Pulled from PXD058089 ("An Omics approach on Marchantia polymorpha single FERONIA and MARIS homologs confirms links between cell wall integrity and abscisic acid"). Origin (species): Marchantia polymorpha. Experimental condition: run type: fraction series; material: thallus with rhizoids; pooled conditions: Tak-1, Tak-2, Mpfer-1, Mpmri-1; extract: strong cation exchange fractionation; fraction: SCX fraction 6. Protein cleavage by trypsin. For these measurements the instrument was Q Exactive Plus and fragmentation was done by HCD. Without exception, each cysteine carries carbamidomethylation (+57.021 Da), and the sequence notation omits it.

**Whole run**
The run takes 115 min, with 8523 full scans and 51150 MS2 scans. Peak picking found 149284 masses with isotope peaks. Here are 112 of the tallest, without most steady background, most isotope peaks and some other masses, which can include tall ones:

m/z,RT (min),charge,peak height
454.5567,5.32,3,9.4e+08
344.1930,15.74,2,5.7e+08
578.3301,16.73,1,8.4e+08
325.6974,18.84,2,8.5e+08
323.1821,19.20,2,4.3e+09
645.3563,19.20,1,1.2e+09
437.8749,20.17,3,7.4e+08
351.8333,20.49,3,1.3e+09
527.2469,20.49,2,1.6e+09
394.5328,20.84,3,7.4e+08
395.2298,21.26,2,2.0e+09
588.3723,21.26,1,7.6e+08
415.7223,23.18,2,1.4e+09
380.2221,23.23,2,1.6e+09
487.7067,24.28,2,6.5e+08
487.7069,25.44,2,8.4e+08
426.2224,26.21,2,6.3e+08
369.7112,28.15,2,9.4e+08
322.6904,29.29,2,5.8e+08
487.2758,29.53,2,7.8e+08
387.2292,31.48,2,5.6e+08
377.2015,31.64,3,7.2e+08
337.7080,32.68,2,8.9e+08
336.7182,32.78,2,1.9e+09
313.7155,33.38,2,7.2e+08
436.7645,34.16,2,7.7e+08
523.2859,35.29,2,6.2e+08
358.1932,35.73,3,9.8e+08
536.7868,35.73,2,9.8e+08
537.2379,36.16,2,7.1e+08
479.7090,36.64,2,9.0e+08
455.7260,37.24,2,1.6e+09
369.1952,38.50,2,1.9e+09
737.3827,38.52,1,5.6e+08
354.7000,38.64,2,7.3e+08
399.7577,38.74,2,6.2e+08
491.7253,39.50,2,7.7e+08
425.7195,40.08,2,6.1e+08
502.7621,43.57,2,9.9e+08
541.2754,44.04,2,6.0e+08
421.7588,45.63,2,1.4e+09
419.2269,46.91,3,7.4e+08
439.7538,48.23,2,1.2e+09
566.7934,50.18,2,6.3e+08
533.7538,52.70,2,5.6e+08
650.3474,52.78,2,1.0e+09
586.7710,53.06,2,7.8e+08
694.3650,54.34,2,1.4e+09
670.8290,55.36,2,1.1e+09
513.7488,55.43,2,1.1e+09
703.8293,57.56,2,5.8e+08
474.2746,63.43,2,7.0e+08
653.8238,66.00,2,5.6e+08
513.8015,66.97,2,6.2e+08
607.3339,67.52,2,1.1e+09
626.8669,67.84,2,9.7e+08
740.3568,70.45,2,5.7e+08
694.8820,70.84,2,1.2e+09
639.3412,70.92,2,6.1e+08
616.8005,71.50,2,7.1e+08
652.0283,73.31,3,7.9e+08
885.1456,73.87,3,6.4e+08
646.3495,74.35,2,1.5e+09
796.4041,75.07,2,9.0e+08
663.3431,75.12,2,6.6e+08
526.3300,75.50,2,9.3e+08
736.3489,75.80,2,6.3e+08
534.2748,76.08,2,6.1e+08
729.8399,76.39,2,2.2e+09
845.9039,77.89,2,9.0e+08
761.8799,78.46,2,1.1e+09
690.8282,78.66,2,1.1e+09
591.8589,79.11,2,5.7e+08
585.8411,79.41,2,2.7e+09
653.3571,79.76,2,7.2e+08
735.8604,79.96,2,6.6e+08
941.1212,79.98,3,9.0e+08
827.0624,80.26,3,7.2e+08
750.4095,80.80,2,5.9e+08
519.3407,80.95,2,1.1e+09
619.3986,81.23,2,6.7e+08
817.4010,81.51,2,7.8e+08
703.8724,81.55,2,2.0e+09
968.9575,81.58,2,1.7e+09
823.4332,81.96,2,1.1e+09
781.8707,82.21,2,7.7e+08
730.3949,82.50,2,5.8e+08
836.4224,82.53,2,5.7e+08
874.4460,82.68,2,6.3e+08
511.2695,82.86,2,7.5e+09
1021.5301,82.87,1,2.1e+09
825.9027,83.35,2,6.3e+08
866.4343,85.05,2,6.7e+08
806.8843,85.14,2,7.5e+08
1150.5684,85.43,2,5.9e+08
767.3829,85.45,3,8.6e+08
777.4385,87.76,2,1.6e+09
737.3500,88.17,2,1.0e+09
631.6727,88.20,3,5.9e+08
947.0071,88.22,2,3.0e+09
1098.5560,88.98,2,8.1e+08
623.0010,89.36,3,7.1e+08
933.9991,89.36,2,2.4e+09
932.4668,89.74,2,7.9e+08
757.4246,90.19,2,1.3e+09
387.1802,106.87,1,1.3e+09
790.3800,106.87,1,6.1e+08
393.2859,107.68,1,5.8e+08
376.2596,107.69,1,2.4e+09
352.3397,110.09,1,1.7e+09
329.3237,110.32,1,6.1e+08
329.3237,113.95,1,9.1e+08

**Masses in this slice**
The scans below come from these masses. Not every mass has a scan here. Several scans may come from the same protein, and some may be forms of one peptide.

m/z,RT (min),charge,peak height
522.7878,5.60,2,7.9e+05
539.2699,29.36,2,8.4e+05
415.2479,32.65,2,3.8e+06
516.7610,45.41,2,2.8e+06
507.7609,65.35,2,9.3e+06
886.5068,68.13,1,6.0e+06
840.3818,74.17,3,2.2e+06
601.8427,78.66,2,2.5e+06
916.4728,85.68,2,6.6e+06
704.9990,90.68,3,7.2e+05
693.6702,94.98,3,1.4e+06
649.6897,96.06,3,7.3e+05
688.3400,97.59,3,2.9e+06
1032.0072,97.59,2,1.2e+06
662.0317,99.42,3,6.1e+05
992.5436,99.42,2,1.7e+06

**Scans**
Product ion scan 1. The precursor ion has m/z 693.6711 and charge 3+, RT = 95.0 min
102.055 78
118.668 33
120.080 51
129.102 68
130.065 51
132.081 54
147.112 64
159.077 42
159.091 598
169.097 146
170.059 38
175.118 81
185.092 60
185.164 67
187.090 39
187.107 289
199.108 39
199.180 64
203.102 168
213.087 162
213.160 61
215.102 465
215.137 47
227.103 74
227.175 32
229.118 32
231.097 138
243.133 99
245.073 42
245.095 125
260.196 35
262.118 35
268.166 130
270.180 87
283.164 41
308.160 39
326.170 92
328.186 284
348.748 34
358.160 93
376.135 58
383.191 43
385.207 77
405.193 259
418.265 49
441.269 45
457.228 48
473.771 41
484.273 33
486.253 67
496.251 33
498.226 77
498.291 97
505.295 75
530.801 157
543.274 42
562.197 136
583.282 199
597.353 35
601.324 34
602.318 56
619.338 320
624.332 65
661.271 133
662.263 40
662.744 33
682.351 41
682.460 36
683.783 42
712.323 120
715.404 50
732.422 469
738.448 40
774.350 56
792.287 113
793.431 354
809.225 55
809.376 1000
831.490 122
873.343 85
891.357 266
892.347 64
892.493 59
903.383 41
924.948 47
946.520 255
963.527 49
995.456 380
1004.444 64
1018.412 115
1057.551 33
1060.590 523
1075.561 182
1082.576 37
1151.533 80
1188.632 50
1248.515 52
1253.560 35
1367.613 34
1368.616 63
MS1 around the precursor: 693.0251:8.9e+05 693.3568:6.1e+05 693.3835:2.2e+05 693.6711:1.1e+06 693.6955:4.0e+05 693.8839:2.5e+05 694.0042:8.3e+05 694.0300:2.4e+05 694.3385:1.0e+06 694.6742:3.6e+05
Peak labels: 102.055 -> imm(E), 129.102 -> y1-H2O, 147.112 -> y1, 203.102 -> a2, 213.087 -> b2-H2O, 231.097 -> b2, 260.196 -> y2, 358.160 -> int(LED), 376.135 -> int(PMM(+15.99)), 418.265 -> y4, 457.228 -> int(VLED), 505.295 -> y5, 562.197 -> int(PMM(+15.99)GE), 601.324 -> y6-H2O, 602.318 -> y6-NH3, 619.338 -> y6, 661.271 -> int(PMM(+15.99)GEV), 715.404 -> y7-NH3, 732.422 -> y7, 792.287 -> b7, 831.490 -> y8, 873.343 -> b8-H2O, 891.357 -> b8, 924.948 -> y17++, 946.520 -> y9, 1004.444 -> b9, 1057.551 -> y10-H2O, 1075.561 -> y10, 1188.632 -> y11, 1248.515 -> b11
Top hit: TEPMM(+15.99)GEVLEDVLNSGTIK
Reliability: 55%
Also possible: TEPM(+15.99)MGEVLEDVLNSGTIK [45%]
The fragments leave the site open.
Further peaks fit a co-eluting peptide: DVIIGVLDTGVWPESASYR, 3+, precursor 693.03. Ions: 175.118 -> y1, 215.102 -> b2, 328.186 -> b3, 441.269 -> b4, 496.251 -> y4, 498.291 -> b5, 583.282 -> y5, 712.323 -> y6, 809.376 -> y7, 995.456 -> y8, 1367.613 -> y12

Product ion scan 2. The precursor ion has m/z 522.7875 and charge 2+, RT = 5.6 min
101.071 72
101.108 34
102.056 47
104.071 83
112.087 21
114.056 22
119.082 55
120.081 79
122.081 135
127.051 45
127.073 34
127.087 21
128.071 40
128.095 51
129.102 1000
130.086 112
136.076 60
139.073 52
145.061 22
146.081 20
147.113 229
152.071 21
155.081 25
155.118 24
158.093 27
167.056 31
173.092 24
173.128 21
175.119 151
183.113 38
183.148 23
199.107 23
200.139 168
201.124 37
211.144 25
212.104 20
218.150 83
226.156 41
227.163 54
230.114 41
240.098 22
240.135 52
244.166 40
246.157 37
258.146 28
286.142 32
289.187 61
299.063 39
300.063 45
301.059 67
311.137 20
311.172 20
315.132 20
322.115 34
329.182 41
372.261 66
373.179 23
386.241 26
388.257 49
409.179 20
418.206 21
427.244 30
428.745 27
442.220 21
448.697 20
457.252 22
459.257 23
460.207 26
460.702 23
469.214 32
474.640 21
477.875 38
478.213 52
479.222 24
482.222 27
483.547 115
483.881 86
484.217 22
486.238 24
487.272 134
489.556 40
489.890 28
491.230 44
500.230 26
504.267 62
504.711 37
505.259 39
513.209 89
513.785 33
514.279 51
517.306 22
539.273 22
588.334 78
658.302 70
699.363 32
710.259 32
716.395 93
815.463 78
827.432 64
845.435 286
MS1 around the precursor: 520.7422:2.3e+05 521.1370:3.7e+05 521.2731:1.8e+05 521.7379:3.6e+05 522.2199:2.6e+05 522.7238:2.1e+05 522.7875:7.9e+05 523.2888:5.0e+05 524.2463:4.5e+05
Peak labels: 101.071 -> imm(Q), 101.108 -> imm(K), 102.056 -> imm(E), 129.102 -> y1-H2O, 130.086 -> y1-NH3, 147.113 -> y1, 183.113 -> b2-NH3, 200.139 -> b2, 201.124 -> y2-NH3, 218.150 -> y2, 289.187 -> y3, 311.172 -> b3-H2O, 329.182 -> b3, 388.257 -> y4, 487.272 -> y9++, 513.785 -> precursor-H2O++, 514.279 -> precursor-NH3++, 517.306 -> y5, 588.334 -> y6, 699.363 -> y7-NH3, 716.395 -> y7, 827.432 -> b8, 845.435 -> y8
Top hit: AKEQAEVAAK
Reliability: 99%
Also possible: none found

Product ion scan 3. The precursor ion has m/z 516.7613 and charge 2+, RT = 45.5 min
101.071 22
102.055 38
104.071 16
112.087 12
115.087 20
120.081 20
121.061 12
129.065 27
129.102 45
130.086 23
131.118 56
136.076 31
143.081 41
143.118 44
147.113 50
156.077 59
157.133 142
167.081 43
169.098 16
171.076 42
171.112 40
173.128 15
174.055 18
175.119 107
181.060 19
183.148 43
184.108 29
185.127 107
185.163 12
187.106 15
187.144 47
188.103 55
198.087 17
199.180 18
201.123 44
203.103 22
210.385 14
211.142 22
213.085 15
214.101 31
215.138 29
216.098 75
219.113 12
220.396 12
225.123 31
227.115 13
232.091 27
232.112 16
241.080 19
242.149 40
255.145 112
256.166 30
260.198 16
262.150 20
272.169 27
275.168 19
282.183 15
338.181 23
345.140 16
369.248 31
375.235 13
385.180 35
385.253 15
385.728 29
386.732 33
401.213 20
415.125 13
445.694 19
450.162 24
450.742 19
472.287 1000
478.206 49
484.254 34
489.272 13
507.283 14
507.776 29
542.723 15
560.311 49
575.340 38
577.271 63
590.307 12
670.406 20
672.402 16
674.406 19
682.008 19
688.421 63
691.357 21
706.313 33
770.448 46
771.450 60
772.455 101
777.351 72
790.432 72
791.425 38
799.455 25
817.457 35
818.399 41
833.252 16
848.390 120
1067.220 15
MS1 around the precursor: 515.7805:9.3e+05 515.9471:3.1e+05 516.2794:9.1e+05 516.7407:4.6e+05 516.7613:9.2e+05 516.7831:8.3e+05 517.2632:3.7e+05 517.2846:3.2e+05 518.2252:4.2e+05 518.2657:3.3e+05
Peak labels: 102.055 -> imm(E), 112.087 -> imm(R-NH3), 157.133 -> a2, 175.119 -> y1, 185.127 -> b2, 256.166 -> b3, 478.206 -> y4, 577.271 -> y5, 706.313 -> y6, 777.351 -> y7, 848.390 -> y8
Top hit: ALAAEVGMDR
Reliability: 99%
Also possible: none found

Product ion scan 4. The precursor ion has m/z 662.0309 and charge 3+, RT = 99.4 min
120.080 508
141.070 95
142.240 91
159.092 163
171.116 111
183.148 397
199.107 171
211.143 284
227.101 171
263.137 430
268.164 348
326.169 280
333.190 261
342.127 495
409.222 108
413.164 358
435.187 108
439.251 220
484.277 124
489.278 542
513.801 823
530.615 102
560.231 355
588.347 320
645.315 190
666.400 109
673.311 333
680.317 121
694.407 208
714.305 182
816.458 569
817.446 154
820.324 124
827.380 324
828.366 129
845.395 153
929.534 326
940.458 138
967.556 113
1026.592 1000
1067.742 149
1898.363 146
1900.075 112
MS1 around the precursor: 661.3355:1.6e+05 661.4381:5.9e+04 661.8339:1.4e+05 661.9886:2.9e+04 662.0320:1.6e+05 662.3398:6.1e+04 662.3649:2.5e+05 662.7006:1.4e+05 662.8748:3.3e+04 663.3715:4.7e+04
Peak labels: 120.080 -> imm(F), 159.092 -> imm(W), 183.148 -> int(IP-CO), 199.107 -> int(PE-CO), 211.143 -> int(IP), 227.101 -> int(PE), 268.164 -> b3-H2O, 326.169 -> int(PLD), 333.190 -> y2, 342.127 -> int(PED), 413.164 -> int(PEDA), 439.251 -> int(LPLD), 489.278 -> y4, 513.801 -> y9++, 560.231 -> int(PEDAF), 588.347 -> y5, 673.311 -> int(PEDAFL), 680.317 -> b7-H2O, 816.458 -> y7, 827.380 -> b8-H2O, 845.395 -> b8, 929.534 -> y8, 1026.592 -> y9
Top hit: ATIPEDAFLPLDLVGVWK
Reliability: 90%
Also possible: none found

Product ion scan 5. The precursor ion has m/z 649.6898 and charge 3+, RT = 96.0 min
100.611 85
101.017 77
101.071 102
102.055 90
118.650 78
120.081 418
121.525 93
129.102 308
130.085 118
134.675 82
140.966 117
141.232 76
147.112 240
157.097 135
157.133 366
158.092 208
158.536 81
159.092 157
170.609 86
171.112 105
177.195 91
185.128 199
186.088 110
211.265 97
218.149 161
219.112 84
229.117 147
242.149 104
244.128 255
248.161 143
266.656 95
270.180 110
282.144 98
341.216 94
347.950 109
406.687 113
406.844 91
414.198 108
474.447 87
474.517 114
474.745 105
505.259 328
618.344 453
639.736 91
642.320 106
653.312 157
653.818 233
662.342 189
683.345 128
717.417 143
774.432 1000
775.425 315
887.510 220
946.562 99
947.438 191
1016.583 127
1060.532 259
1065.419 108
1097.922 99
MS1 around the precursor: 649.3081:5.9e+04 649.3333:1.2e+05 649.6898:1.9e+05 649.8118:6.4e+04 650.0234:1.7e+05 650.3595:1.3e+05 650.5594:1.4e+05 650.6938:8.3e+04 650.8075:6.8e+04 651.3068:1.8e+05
Peak labels: 120.081 -> imm(F), 129.102 -> y1-H2O, 130.085 -> y1-NH3, 147.112 -> y1, 157.097 -> int(GV), 157.133 -> a2, 171.112 -> int(IG), 185.128 -> b2, 218.149 -> y2, 242.149 -> b3, 244.128 -> y5-H2O++, 270.180 -> int(IGV), 341.216 -> b4, 505.259 -> y5, 618.344 -> y6, 717.417 -> y7, 774.432 -> y8, 887.510 -> y9, 1060.532 -> b11
Top hit: AIGVSNFGSNLLGVITADAK
Reliability: 99%
Also possible: none found

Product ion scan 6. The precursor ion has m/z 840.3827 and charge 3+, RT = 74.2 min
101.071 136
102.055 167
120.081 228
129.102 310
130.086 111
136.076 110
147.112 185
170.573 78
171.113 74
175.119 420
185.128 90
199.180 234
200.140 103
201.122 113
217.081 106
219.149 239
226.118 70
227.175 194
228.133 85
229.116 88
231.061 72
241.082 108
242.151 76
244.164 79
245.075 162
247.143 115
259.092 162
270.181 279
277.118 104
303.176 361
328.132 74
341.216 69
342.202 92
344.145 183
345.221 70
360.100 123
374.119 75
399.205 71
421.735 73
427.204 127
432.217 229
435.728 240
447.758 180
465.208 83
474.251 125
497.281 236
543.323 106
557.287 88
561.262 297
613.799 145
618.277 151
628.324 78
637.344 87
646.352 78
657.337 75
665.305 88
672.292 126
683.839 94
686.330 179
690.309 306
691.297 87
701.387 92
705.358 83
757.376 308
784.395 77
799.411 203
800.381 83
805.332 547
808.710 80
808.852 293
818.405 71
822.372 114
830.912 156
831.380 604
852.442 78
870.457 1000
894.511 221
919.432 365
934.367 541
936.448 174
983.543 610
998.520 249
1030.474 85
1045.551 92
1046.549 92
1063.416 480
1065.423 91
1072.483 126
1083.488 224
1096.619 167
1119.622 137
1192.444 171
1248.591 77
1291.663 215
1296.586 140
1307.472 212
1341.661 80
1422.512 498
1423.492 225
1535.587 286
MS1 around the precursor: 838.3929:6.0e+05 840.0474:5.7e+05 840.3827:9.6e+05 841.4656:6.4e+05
Peak labels: 101.071 -> imm(Q), 102.055 -> imm(E), 175.119 -> y1, 185.128 -> b2, 303.176 -> y2, 342.202 -> int(ILD), 344.145 -> int(LDD), 360.100 -> int(DDE), 374.119 -> int(DEE), 432.217 -> y3, 435.728 -> b8++, 557.287 -> b5, 561.262 -> y4, 628.324 -> b6, 672.292 -> y5-H2O, 690.309 -> y5, 757.376 -> b7, 805.332 -> y6, 852.442 -> b8-H2O, 870.457 -> b8, 934.367 -> y7, 983.543 -> b9, 1063.416 -> y8, 1096.619 -> b10, 1192.444 -> y9, 1307.472 -> y10, 1422.512 -> y11, 1535.587 -> y12
Top hit: LAKEDAELILDDEEEDEEEQR as its M+1 isotope
Reliability: 99%
Also possible: none found

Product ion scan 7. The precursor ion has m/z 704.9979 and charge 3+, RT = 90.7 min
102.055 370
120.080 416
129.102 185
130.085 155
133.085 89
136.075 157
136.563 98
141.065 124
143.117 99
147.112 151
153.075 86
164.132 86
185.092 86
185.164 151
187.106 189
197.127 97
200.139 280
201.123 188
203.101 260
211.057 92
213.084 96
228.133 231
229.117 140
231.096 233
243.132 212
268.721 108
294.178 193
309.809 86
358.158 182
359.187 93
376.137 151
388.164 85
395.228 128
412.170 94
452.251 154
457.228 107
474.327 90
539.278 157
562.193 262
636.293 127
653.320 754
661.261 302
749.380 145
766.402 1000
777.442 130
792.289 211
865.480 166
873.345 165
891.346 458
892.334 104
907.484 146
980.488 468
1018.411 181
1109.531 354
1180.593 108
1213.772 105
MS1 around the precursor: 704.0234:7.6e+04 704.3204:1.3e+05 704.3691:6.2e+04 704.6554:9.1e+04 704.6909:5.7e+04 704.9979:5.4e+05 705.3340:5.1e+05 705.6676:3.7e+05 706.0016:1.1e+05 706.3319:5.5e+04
Peak labels: 102.055 -> imm(E), 120.080 -> imm(F), 129.102 -> y1-H2O, 130.085 -> y1-NH3, 147.112 -> y1, 200.139 -> int(LN-CO), 201.123 -> int(EV-CO), 203.101 -> a2, 213.084 -> b2-H2O, 228.133 -> int(LN), 229.117 -> int(EV), 231.096 -> b2, 243.132 -> int(LE), 294.178 -> y2, 358.158 -> int(LED), 395.228 -> y3, 452.251 -> y4, 457.228 -> int(VLED), 539.278 -> y5, 562.193 -> int(PMM(+15.99)GE), 636.293 -> y6-NH3, 653.320 -> y6, 661.261 -> int(PMM(+15.99)GEV), 749.380 -> y7-NH3, 766.402 -> y7, 792.289 -> b7, 865.480 -> y8, 873.345 -> b8-H2O, 891.346 -> b8, 980.488 -> y9, 1109.531 -> y10
Top hit: TEPMM(+15.99)GEVLEDVLNSGTFK
Reliability: 55%
Also possible: TEPM(+15.99)MGEVLEDVLNSGTFK [45%]
The fragments leave the site open.

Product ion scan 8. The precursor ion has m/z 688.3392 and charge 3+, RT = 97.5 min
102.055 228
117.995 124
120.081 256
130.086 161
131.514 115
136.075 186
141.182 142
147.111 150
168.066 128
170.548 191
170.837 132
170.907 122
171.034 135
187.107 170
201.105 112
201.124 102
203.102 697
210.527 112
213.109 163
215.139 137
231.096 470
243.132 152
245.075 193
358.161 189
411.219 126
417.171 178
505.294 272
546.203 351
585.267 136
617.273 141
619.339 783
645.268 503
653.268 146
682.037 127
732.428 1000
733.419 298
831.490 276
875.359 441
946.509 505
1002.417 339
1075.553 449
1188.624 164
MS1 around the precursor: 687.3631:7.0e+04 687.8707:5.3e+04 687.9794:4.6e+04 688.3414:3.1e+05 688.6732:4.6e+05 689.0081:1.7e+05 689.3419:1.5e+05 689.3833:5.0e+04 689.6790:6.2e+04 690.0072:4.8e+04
Peak labels: 102.055 -> imm(E), 130.086 -> y1-NH3, 147.111 -> y1, 201.124 -> y4-NH3++, 203.102 -> a2, 215.139 -> int(TI), 231.096 -> b2, 243.132 -> int(LE), 245.075 -> int(ED), 358.161 -> int(LED), 505.294 -> y5, 546.203 -> int(PMMGE), 619.339 -> y6, 645.268 -> int(PMMGEV), 732.428 -> y7, 831.490 -> y8, 875.359 -> b8, 946.509 -> y9, 1075.553 -> y10, 1188.624 -> y11
Top hit: TEPMMGEVLEDVLNSGTIK
Reliability: 99%
Also possible: none found

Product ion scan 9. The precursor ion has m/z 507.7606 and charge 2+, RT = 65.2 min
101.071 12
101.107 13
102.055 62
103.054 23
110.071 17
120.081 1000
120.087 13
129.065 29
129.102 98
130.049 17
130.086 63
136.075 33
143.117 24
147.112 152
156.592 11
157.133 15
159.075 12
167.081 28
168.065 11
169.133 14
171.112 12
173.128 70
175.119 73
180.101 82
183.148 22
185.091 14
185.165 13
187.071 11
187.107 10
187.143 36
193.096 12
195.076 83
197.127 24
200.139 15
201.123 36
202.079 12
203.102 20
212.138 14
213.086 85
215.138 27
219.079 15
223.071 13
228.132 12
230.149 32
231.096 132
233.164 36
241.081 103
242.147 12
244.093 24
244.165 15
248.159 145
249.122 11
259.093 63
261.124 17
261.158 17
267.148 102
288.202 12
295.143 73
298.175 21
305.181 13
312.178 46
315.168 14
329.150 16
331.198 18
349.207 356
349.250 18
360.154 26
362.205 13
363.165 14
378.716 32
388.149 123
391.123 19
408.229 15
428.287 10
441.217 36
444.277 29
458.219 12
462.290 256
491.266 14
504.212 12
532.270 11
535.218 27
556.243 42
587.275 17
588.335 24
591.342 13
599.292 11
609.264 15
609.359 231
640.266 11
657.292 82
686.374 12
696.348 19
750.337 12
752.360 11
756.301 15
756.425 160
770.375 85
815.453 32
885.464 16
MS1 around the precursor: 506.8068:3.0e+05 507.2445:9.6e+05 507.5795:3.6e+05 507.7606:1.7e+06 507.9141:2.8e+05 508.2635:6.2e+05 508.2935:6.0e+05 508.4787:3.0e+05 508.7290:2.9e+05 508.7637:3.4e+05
Peak labels: 101.107 -> imm(K), 102.055 -> a1, 120.081 -> imm(F), 129.102 -> y1-H2O, 130.086 -> y1-NH3, 147.112 -> y1, 185.091 -> int(TT-H2O), 187.143 -> int(IT-CO), 197.127 -> int(IT-H2O), 203.102 -> int(TT), 215.138 -> int(IT), 230.149 -> y2-H2O, 231.096 -> a2, 233.164 -> int(FI-CO), 241.081 -> b2-H2O, 248.159 -> y2, 259.093 -> b2, 261.158 -> int(FI), 267.148 -> int(FF-CO), 295.143 -> int(FF), 305.181 -> y5++, 331.198 -> y3-H2O, 349.207 -> y3, 362.205 -> int(FIT), 378.716 -> y6++, 388.149 -> b3-H2O, 408.229 -> int(FFI), 444.277 -> y4-H2O, 462.290 -> y4, 535.218 -> b4-H2O, 591.342 -> y5-H2O, 609.359 -> y5, 756.425 -> y6, 885.464 -> y7
Top hit: EEFFITTK
Reliability: 99%
Also possible: none found

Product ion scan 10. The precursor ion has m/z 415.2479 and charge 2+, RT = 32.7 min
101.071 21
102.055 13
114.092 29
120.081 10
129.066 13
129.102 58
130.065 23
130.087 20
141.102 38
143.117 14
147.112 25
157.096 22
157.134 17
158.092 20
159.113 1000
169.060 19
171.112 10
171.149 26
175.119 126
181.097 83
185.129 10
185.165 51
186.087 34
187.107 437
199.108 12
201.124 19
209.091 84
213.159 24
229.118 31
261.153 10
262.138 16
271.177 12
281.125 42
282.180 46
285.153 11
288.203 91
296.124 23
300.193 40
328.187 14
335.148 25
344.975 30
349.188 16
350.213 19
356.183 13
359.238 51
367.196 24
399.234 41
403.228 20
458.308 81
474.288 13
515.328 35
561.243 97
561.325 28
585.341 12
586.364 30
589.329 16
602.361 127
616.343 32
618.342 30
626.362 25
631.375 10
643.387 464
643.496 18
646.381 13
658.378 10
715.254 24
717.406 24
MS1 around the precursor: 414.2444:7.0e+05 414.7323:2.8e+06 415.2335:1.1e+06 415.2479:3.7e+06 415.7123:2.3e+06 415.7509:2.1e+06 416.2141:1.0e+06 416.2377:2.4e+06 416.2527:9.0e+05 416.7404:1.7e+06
Peak labels: 101.071 -> imm(Q), 129.102 -> int(VG-CO), 143.117 -> int(VA-CO), 157.096 -> int(VG), 157.134 -> int(AL-CO), 158.092 -> y1-NH3, 159.113 -> a2, 171.112 -> int(VA), 175.119 -> y1, 185.129 -> int(AL), 186.087 -> int(GQ), 187.107 -> b2, 271.177 -> y2-NH3, 288.203 -> y2, 359.238 -> y3, 458.308 -> y4, 586.364 -> y5, 626.362 -> y6-NH3, 643.387 -> y6
Top hit: SVGQVALR
Reliability: 99%
Also possible: none found

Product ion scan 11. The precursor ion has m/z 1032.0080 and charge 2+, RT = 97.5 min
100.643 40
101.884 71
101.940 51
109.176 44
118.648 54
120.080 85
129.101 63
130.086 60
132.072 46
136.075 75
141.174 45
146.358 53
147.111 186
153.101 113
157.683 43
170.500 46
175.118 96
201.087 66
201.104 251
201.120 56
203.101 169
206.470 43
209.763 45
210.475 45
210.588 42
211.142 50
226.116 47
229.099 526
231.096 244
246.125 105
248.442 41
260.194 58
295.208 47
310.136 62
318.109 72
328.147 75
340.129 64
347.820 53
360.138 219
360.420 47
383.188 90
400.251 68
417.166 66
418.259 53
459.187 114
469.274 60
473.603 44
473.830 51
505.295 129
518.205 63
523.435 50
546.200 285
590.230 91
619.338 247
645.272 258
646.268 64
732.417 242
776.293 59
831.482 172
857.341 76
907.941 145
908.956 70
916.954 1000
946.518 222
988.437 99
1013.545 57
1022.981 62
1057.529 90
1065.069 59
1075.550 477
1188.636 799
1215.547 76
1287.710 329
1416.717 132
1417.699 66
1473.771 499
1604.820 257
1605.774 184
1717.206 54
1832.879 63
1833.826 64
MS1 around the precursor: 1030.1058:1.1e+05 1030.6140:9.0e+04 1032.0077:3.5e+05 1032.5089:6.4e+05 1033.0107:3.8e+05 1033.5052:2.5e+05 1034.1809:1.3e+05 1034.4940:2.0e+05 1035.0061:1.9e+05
The same neutral mass as scan 8, at another charge and at about the same time. Shared peaks include scan 8's y1, y5, y6, y7, y8, y9, y10 and y11.
Peak labels: 129.101 -> y1-H2O, 130.086 -> y1-NH3, 147.111 -> y1, 201.104 -> int(PM-CO), 203.101 -> a2, 229.099 -> int(PM), 231.096 -> b2, 260.194 -> y2, 310.136 -> b3-H2O, 318.109 -> int(MGE), 328.147 -> b3, 360.138 -> int(PMM), 400.251 -> y4-H2O, 418.259 -> y4, 459.187 -> b4, 505.295 -> y5, 546.200 -> int(PMMGE), 590.230 -> b5, 619.338 -> y6, 645.272 -> int(PMMGEV), 732.417 -> y7, 776.293 -> b7, 831.482 -> y8, 857.341 -> b8-H2O, 907.941 -> y17-H2O++, 916.954 -> y17++, 946.518 -> y9, 988.437 -> b9, 1022.981 -> precursor-H2O++, 1057.529 -> y10-H2O, 1075.550 -> y10, 1188.636 -> y11, 1287.710 -> y12, 1473.771 -> y14, 1604.820 -> y15, 1832.879 -> y17
Top hit: TEPMMGEVLEDVLNSGTIK
Reliability: 99%
Also possible: none found

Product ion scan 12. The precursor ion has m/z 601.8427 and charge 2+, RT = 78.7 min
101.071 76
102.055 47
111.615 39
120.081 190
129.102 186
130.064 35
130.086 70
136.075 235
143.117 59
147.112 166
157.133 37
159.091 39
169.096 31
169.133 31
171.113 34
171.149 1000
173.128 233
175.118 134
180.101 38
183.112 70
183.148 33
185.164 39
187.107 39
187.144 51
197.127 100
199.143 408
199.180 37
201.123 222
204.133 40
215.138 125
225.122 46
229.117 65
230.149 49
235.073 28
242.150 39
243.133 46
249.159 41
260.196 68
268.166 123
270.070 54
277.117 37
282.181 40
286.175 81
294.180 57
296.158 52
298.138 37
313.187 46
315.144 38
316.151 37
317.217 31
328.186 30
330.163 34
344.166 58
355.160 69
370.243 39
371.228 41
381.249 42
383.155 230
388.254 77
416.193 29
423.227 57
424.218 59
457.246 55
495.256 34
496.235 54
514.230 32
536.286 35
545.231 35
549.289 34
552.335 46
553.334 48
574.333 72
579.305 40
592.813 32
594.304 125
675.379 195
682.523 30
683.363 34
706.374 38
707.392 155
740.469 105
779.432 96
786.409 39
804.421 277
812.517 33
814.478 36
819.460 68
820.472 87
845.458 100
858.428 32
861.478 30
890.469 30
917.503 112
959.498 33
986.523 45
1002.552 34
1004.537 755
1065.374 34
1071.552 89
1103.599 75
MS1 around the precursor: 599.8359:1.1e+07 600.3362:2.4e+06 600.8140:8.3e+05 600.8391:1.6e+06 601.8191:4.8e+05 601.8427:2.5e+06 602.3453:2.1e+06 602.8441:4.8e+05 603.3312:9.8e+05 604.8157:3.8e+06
Peak labels: 101.071 -> imm(Q), 102.055 -> imm(E), 129.102 -> y1-H2O, 130.086 -> y1-NH3, 147.112 -> y1, 159.091 -> imm(W), 169.096 -> int(VS-H2O), 171.149 -> a2, 173.128 -> int(SL-CO), 183.112 -> int(SL-H2O), 187.107 -> int(VS), 199.143 -> b2, 201.123 -> int(SL), 215.138 -> int(LE-CO), 225.122 -> int(LE-H2O), 242.150 -> int(QL), 243.133 -> int(LE), 260.196 -> y2, 268.166 -> b3-H2O, 286.175 -> b3, 315.144 -> int(WQ), 330.163 -> int(SLE), 370.243 -> y3-H2O, 371.228 -> y3-NH3, 381.249 -> b4-H2O, 388.254 -> y3, 416.193 -> int(TWQ), 545.231 -> int(ETWQ), 574.333 -> y4, 675.379 -> y5, 786.409 -> y6-H2O, 804.421 -> y6, 917.503 -> y7, 986.523 -> y8-H2O, 1004.537 -> y8, 1103.599 -> y9
Top hit: VVSLETWQLK
Reliability: 99%
Also possible: none found

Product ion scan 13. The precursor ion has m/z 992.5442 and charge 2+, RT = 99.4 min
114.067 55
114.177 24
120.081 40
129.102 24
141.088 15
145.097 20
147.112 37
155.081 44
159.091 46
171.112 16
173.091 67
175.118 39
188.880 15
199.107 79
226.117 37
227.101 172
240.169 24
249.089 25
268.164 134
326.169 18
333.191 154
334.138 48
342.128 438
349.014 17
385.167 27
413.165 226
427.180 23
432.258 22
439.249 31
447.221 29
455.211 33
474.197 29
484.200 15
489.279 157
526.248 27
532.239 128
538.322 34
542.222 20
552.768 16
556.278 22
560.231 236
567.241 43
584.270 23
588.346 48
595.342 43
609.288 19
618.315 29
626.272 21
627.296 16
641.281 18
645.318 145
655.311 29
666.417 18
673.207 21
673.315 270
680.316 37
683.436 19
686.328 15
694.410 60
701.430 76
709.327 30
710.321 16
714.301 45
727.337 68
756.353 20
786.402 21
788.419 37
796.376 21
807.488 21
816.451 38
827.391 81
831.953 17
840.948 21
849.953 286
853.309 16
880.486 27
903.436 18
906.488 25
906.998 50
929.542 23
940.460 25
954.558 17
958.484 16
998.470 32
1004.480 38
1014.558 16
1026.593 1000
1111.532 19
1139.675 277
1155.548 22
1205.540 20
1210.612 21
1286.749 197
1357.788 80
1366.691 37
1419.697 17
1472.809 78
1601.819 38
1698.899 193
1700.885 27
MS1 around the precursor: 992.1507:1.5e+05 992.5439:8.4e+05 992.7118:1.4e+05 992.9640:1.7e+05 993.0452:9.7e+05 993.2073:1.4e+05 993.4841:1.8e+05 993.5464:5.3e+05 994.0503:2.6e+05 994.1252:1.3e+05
Same neutral mass as scan 4, in a different charge state and at about the same time. Recurring here: scan 4's y2, y4, y5, y7, y8 and y9.
Peak labels: 120.081 -> imm(F), 129.102 -> y1-H2O, 145.097 -> a2, 147.112 -> y1, 155.081 -> b2-H2O, 159.091 -> imm(W), 173.091 -> b2, 199.107 -> int(PE-CO), 227.101 -> int(PE), 268.164 -> b3-H2O, 326.169 -> int(PLD), 333.191 -> y2, 334.138 -> int(DAF), 342.128 -> int(PED), 413.165 -> int(PEDA), 432.258 -> y3, 439.249 -> int(LPLD), 447.221 -> int(DAFL), 455.211 -> int(IPED), 489.279 -> y4, 538.322 -> int(PLDLV), 560.231 -> int(PEDAF), 588.346 -> y5, 595.342 -> int(PLDLVG), 609.288 -> b6-H2O, 627.296 -> b6, 673.315 -> int(PEDAFL), 680.316 -> b7-H2O, 701.430 -> y6, 816.451 -> y7, 827.391 -> b8-H2O, 840.948 -> y15-H2O++, 849.953 -> y15++, 906.488 -> y16++, 929.542 -> y8, 958.484 -> b9, 1026.593 -> y9, 1139.675 -> y10, 1286.749 -> y11, 1357.788 -> y12, 1472.809 -> y13, 1698.899 -> y15
Top hit: ATIPEDAFLPLDLVGVWK
Reliability: 99%
Also possible: none found

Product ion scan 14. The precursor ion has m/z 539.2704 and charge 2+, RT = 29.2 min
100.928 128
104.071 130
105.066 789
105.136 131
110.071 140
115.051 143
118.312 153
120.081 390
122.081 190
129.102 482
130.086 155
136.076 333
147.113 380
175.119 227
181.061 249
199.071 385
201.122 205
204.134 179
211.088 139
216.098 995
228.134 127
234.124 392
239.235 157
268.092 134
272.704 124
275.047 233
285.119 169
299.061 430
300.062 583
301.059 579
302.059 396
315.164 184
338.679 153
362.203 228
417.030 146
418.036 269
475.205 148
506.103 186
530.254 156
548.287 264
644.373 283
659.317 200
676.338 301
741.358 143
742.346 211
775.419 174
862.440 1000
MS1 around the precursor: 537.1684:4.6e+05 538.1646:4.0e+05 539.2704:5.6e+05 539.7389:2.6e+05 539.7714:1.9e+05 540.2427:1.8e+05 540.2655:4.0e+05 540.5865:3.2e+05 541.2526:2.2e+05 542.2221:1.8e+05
Peak labels: 129.102 -> y1-H2O, 130.086 -> y1-NH3, 147.113 -> y1, 199.071 -> b2-NH3, 216.098 -> b2, 285.119 -> b3-H2O, 315.164 -> int(QSV), 338.679 -> y5++, 362.203 -> y3, 530.254 -> b5, 548.287 -> y4, 659.317 -> y5-NH3, 676.338 -> y5, 775.419 -> y6, 862.440 -> y7
Top hit: SQSVQWNTK
Reliability: 99%
Also possible: none found

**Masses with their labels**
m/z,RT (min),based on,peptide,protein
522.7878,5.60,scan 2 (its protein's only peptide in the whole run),AKEQAEVAAK,RING-type domain-containing protein (A0A176WA67) (rests on one peptide)
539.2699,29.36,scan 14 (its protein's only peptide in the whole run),SQSVQWNTK,Thiaminase-2/PQQC domain-containing protein (A0A176WMY6) (rests on one peptide)
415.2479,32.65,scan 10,SVGQVALR,a variant or close relative of NADP-dependent oxidoreductase domain-containing protein (A0AAF6BXX0)
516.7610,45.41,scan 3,ALAAEVGMDR,Homeobox domain-containing protein (A0AAF6AK58)
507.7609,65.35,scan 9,EEFFITTK,NADP-dependent oxidoreductase domain-containing protein (A0AAF6BXX0)
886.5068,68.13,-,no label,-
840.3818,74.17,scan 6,LAKEDAELILDDEEEDEEEQR as its M+1 isotope,Homeobox domain-containing protein (A0AAF6AK58)
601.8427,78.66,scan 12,VVSLETWQLK,Homeobox domain-containing protein (A0AAF6AK58)
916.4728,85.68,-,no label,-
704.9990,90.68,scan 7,TEPMM(+15.99)GEVLEDVLNSGTFK (site uncertain),a variant or close relative of NADP-dependent oxidoreductase domain-containing protein (A0AAF6BXX0)
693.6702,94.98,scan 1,TEPMM(+15.99)GEVLEDVLNSGTIK (site uncertain),NADP-dependent oxidoreductase domain-containing protein (A0AAF6BXX0)
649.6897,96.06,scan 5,AIGVSNFGSNLLGVITADAK,NADP-dependent oxidoreductase domain-containing protein (A0AAF6BXX0)
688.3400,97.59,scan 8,TEPMMGEVLEDVLNSGTIK,NADP-dependent oxidoreductase domain-containing protein (A0AAF6BXX0)
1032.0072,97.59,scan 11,TEPMMGEVLEDVLNSGTIK,NADP-dependent oxidoreductase domain-containing protein (A0AAF6BXX0)
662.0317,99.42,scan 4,ATIPEDAFLPLDLVGVWK,NADP-dependent oxidoreductase domain-containing protein (A0AAF6BXX0)
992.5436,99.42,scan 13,ATIPEDAFLPLDLVGVWK,NADP-dependent oxidoreductase domain-containing protein (A0AAF6BXX0)

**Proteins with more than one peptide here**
- Scans 1, 4, 5, 7, 8, 9, 10, 11 and 13: 6 peptides of NADP-dependent oxidoreductase domain-containing protein (Mp_7g09850, A0AAF6BXX0) or of its close relatives.
- Scans 3, 6 and 12: 3 peptides of Homeobox domain-containing protein (Mp_1g01010, A0AAF6AK58). These scans cover residues 183-213 and 230-239 of its 370 residues.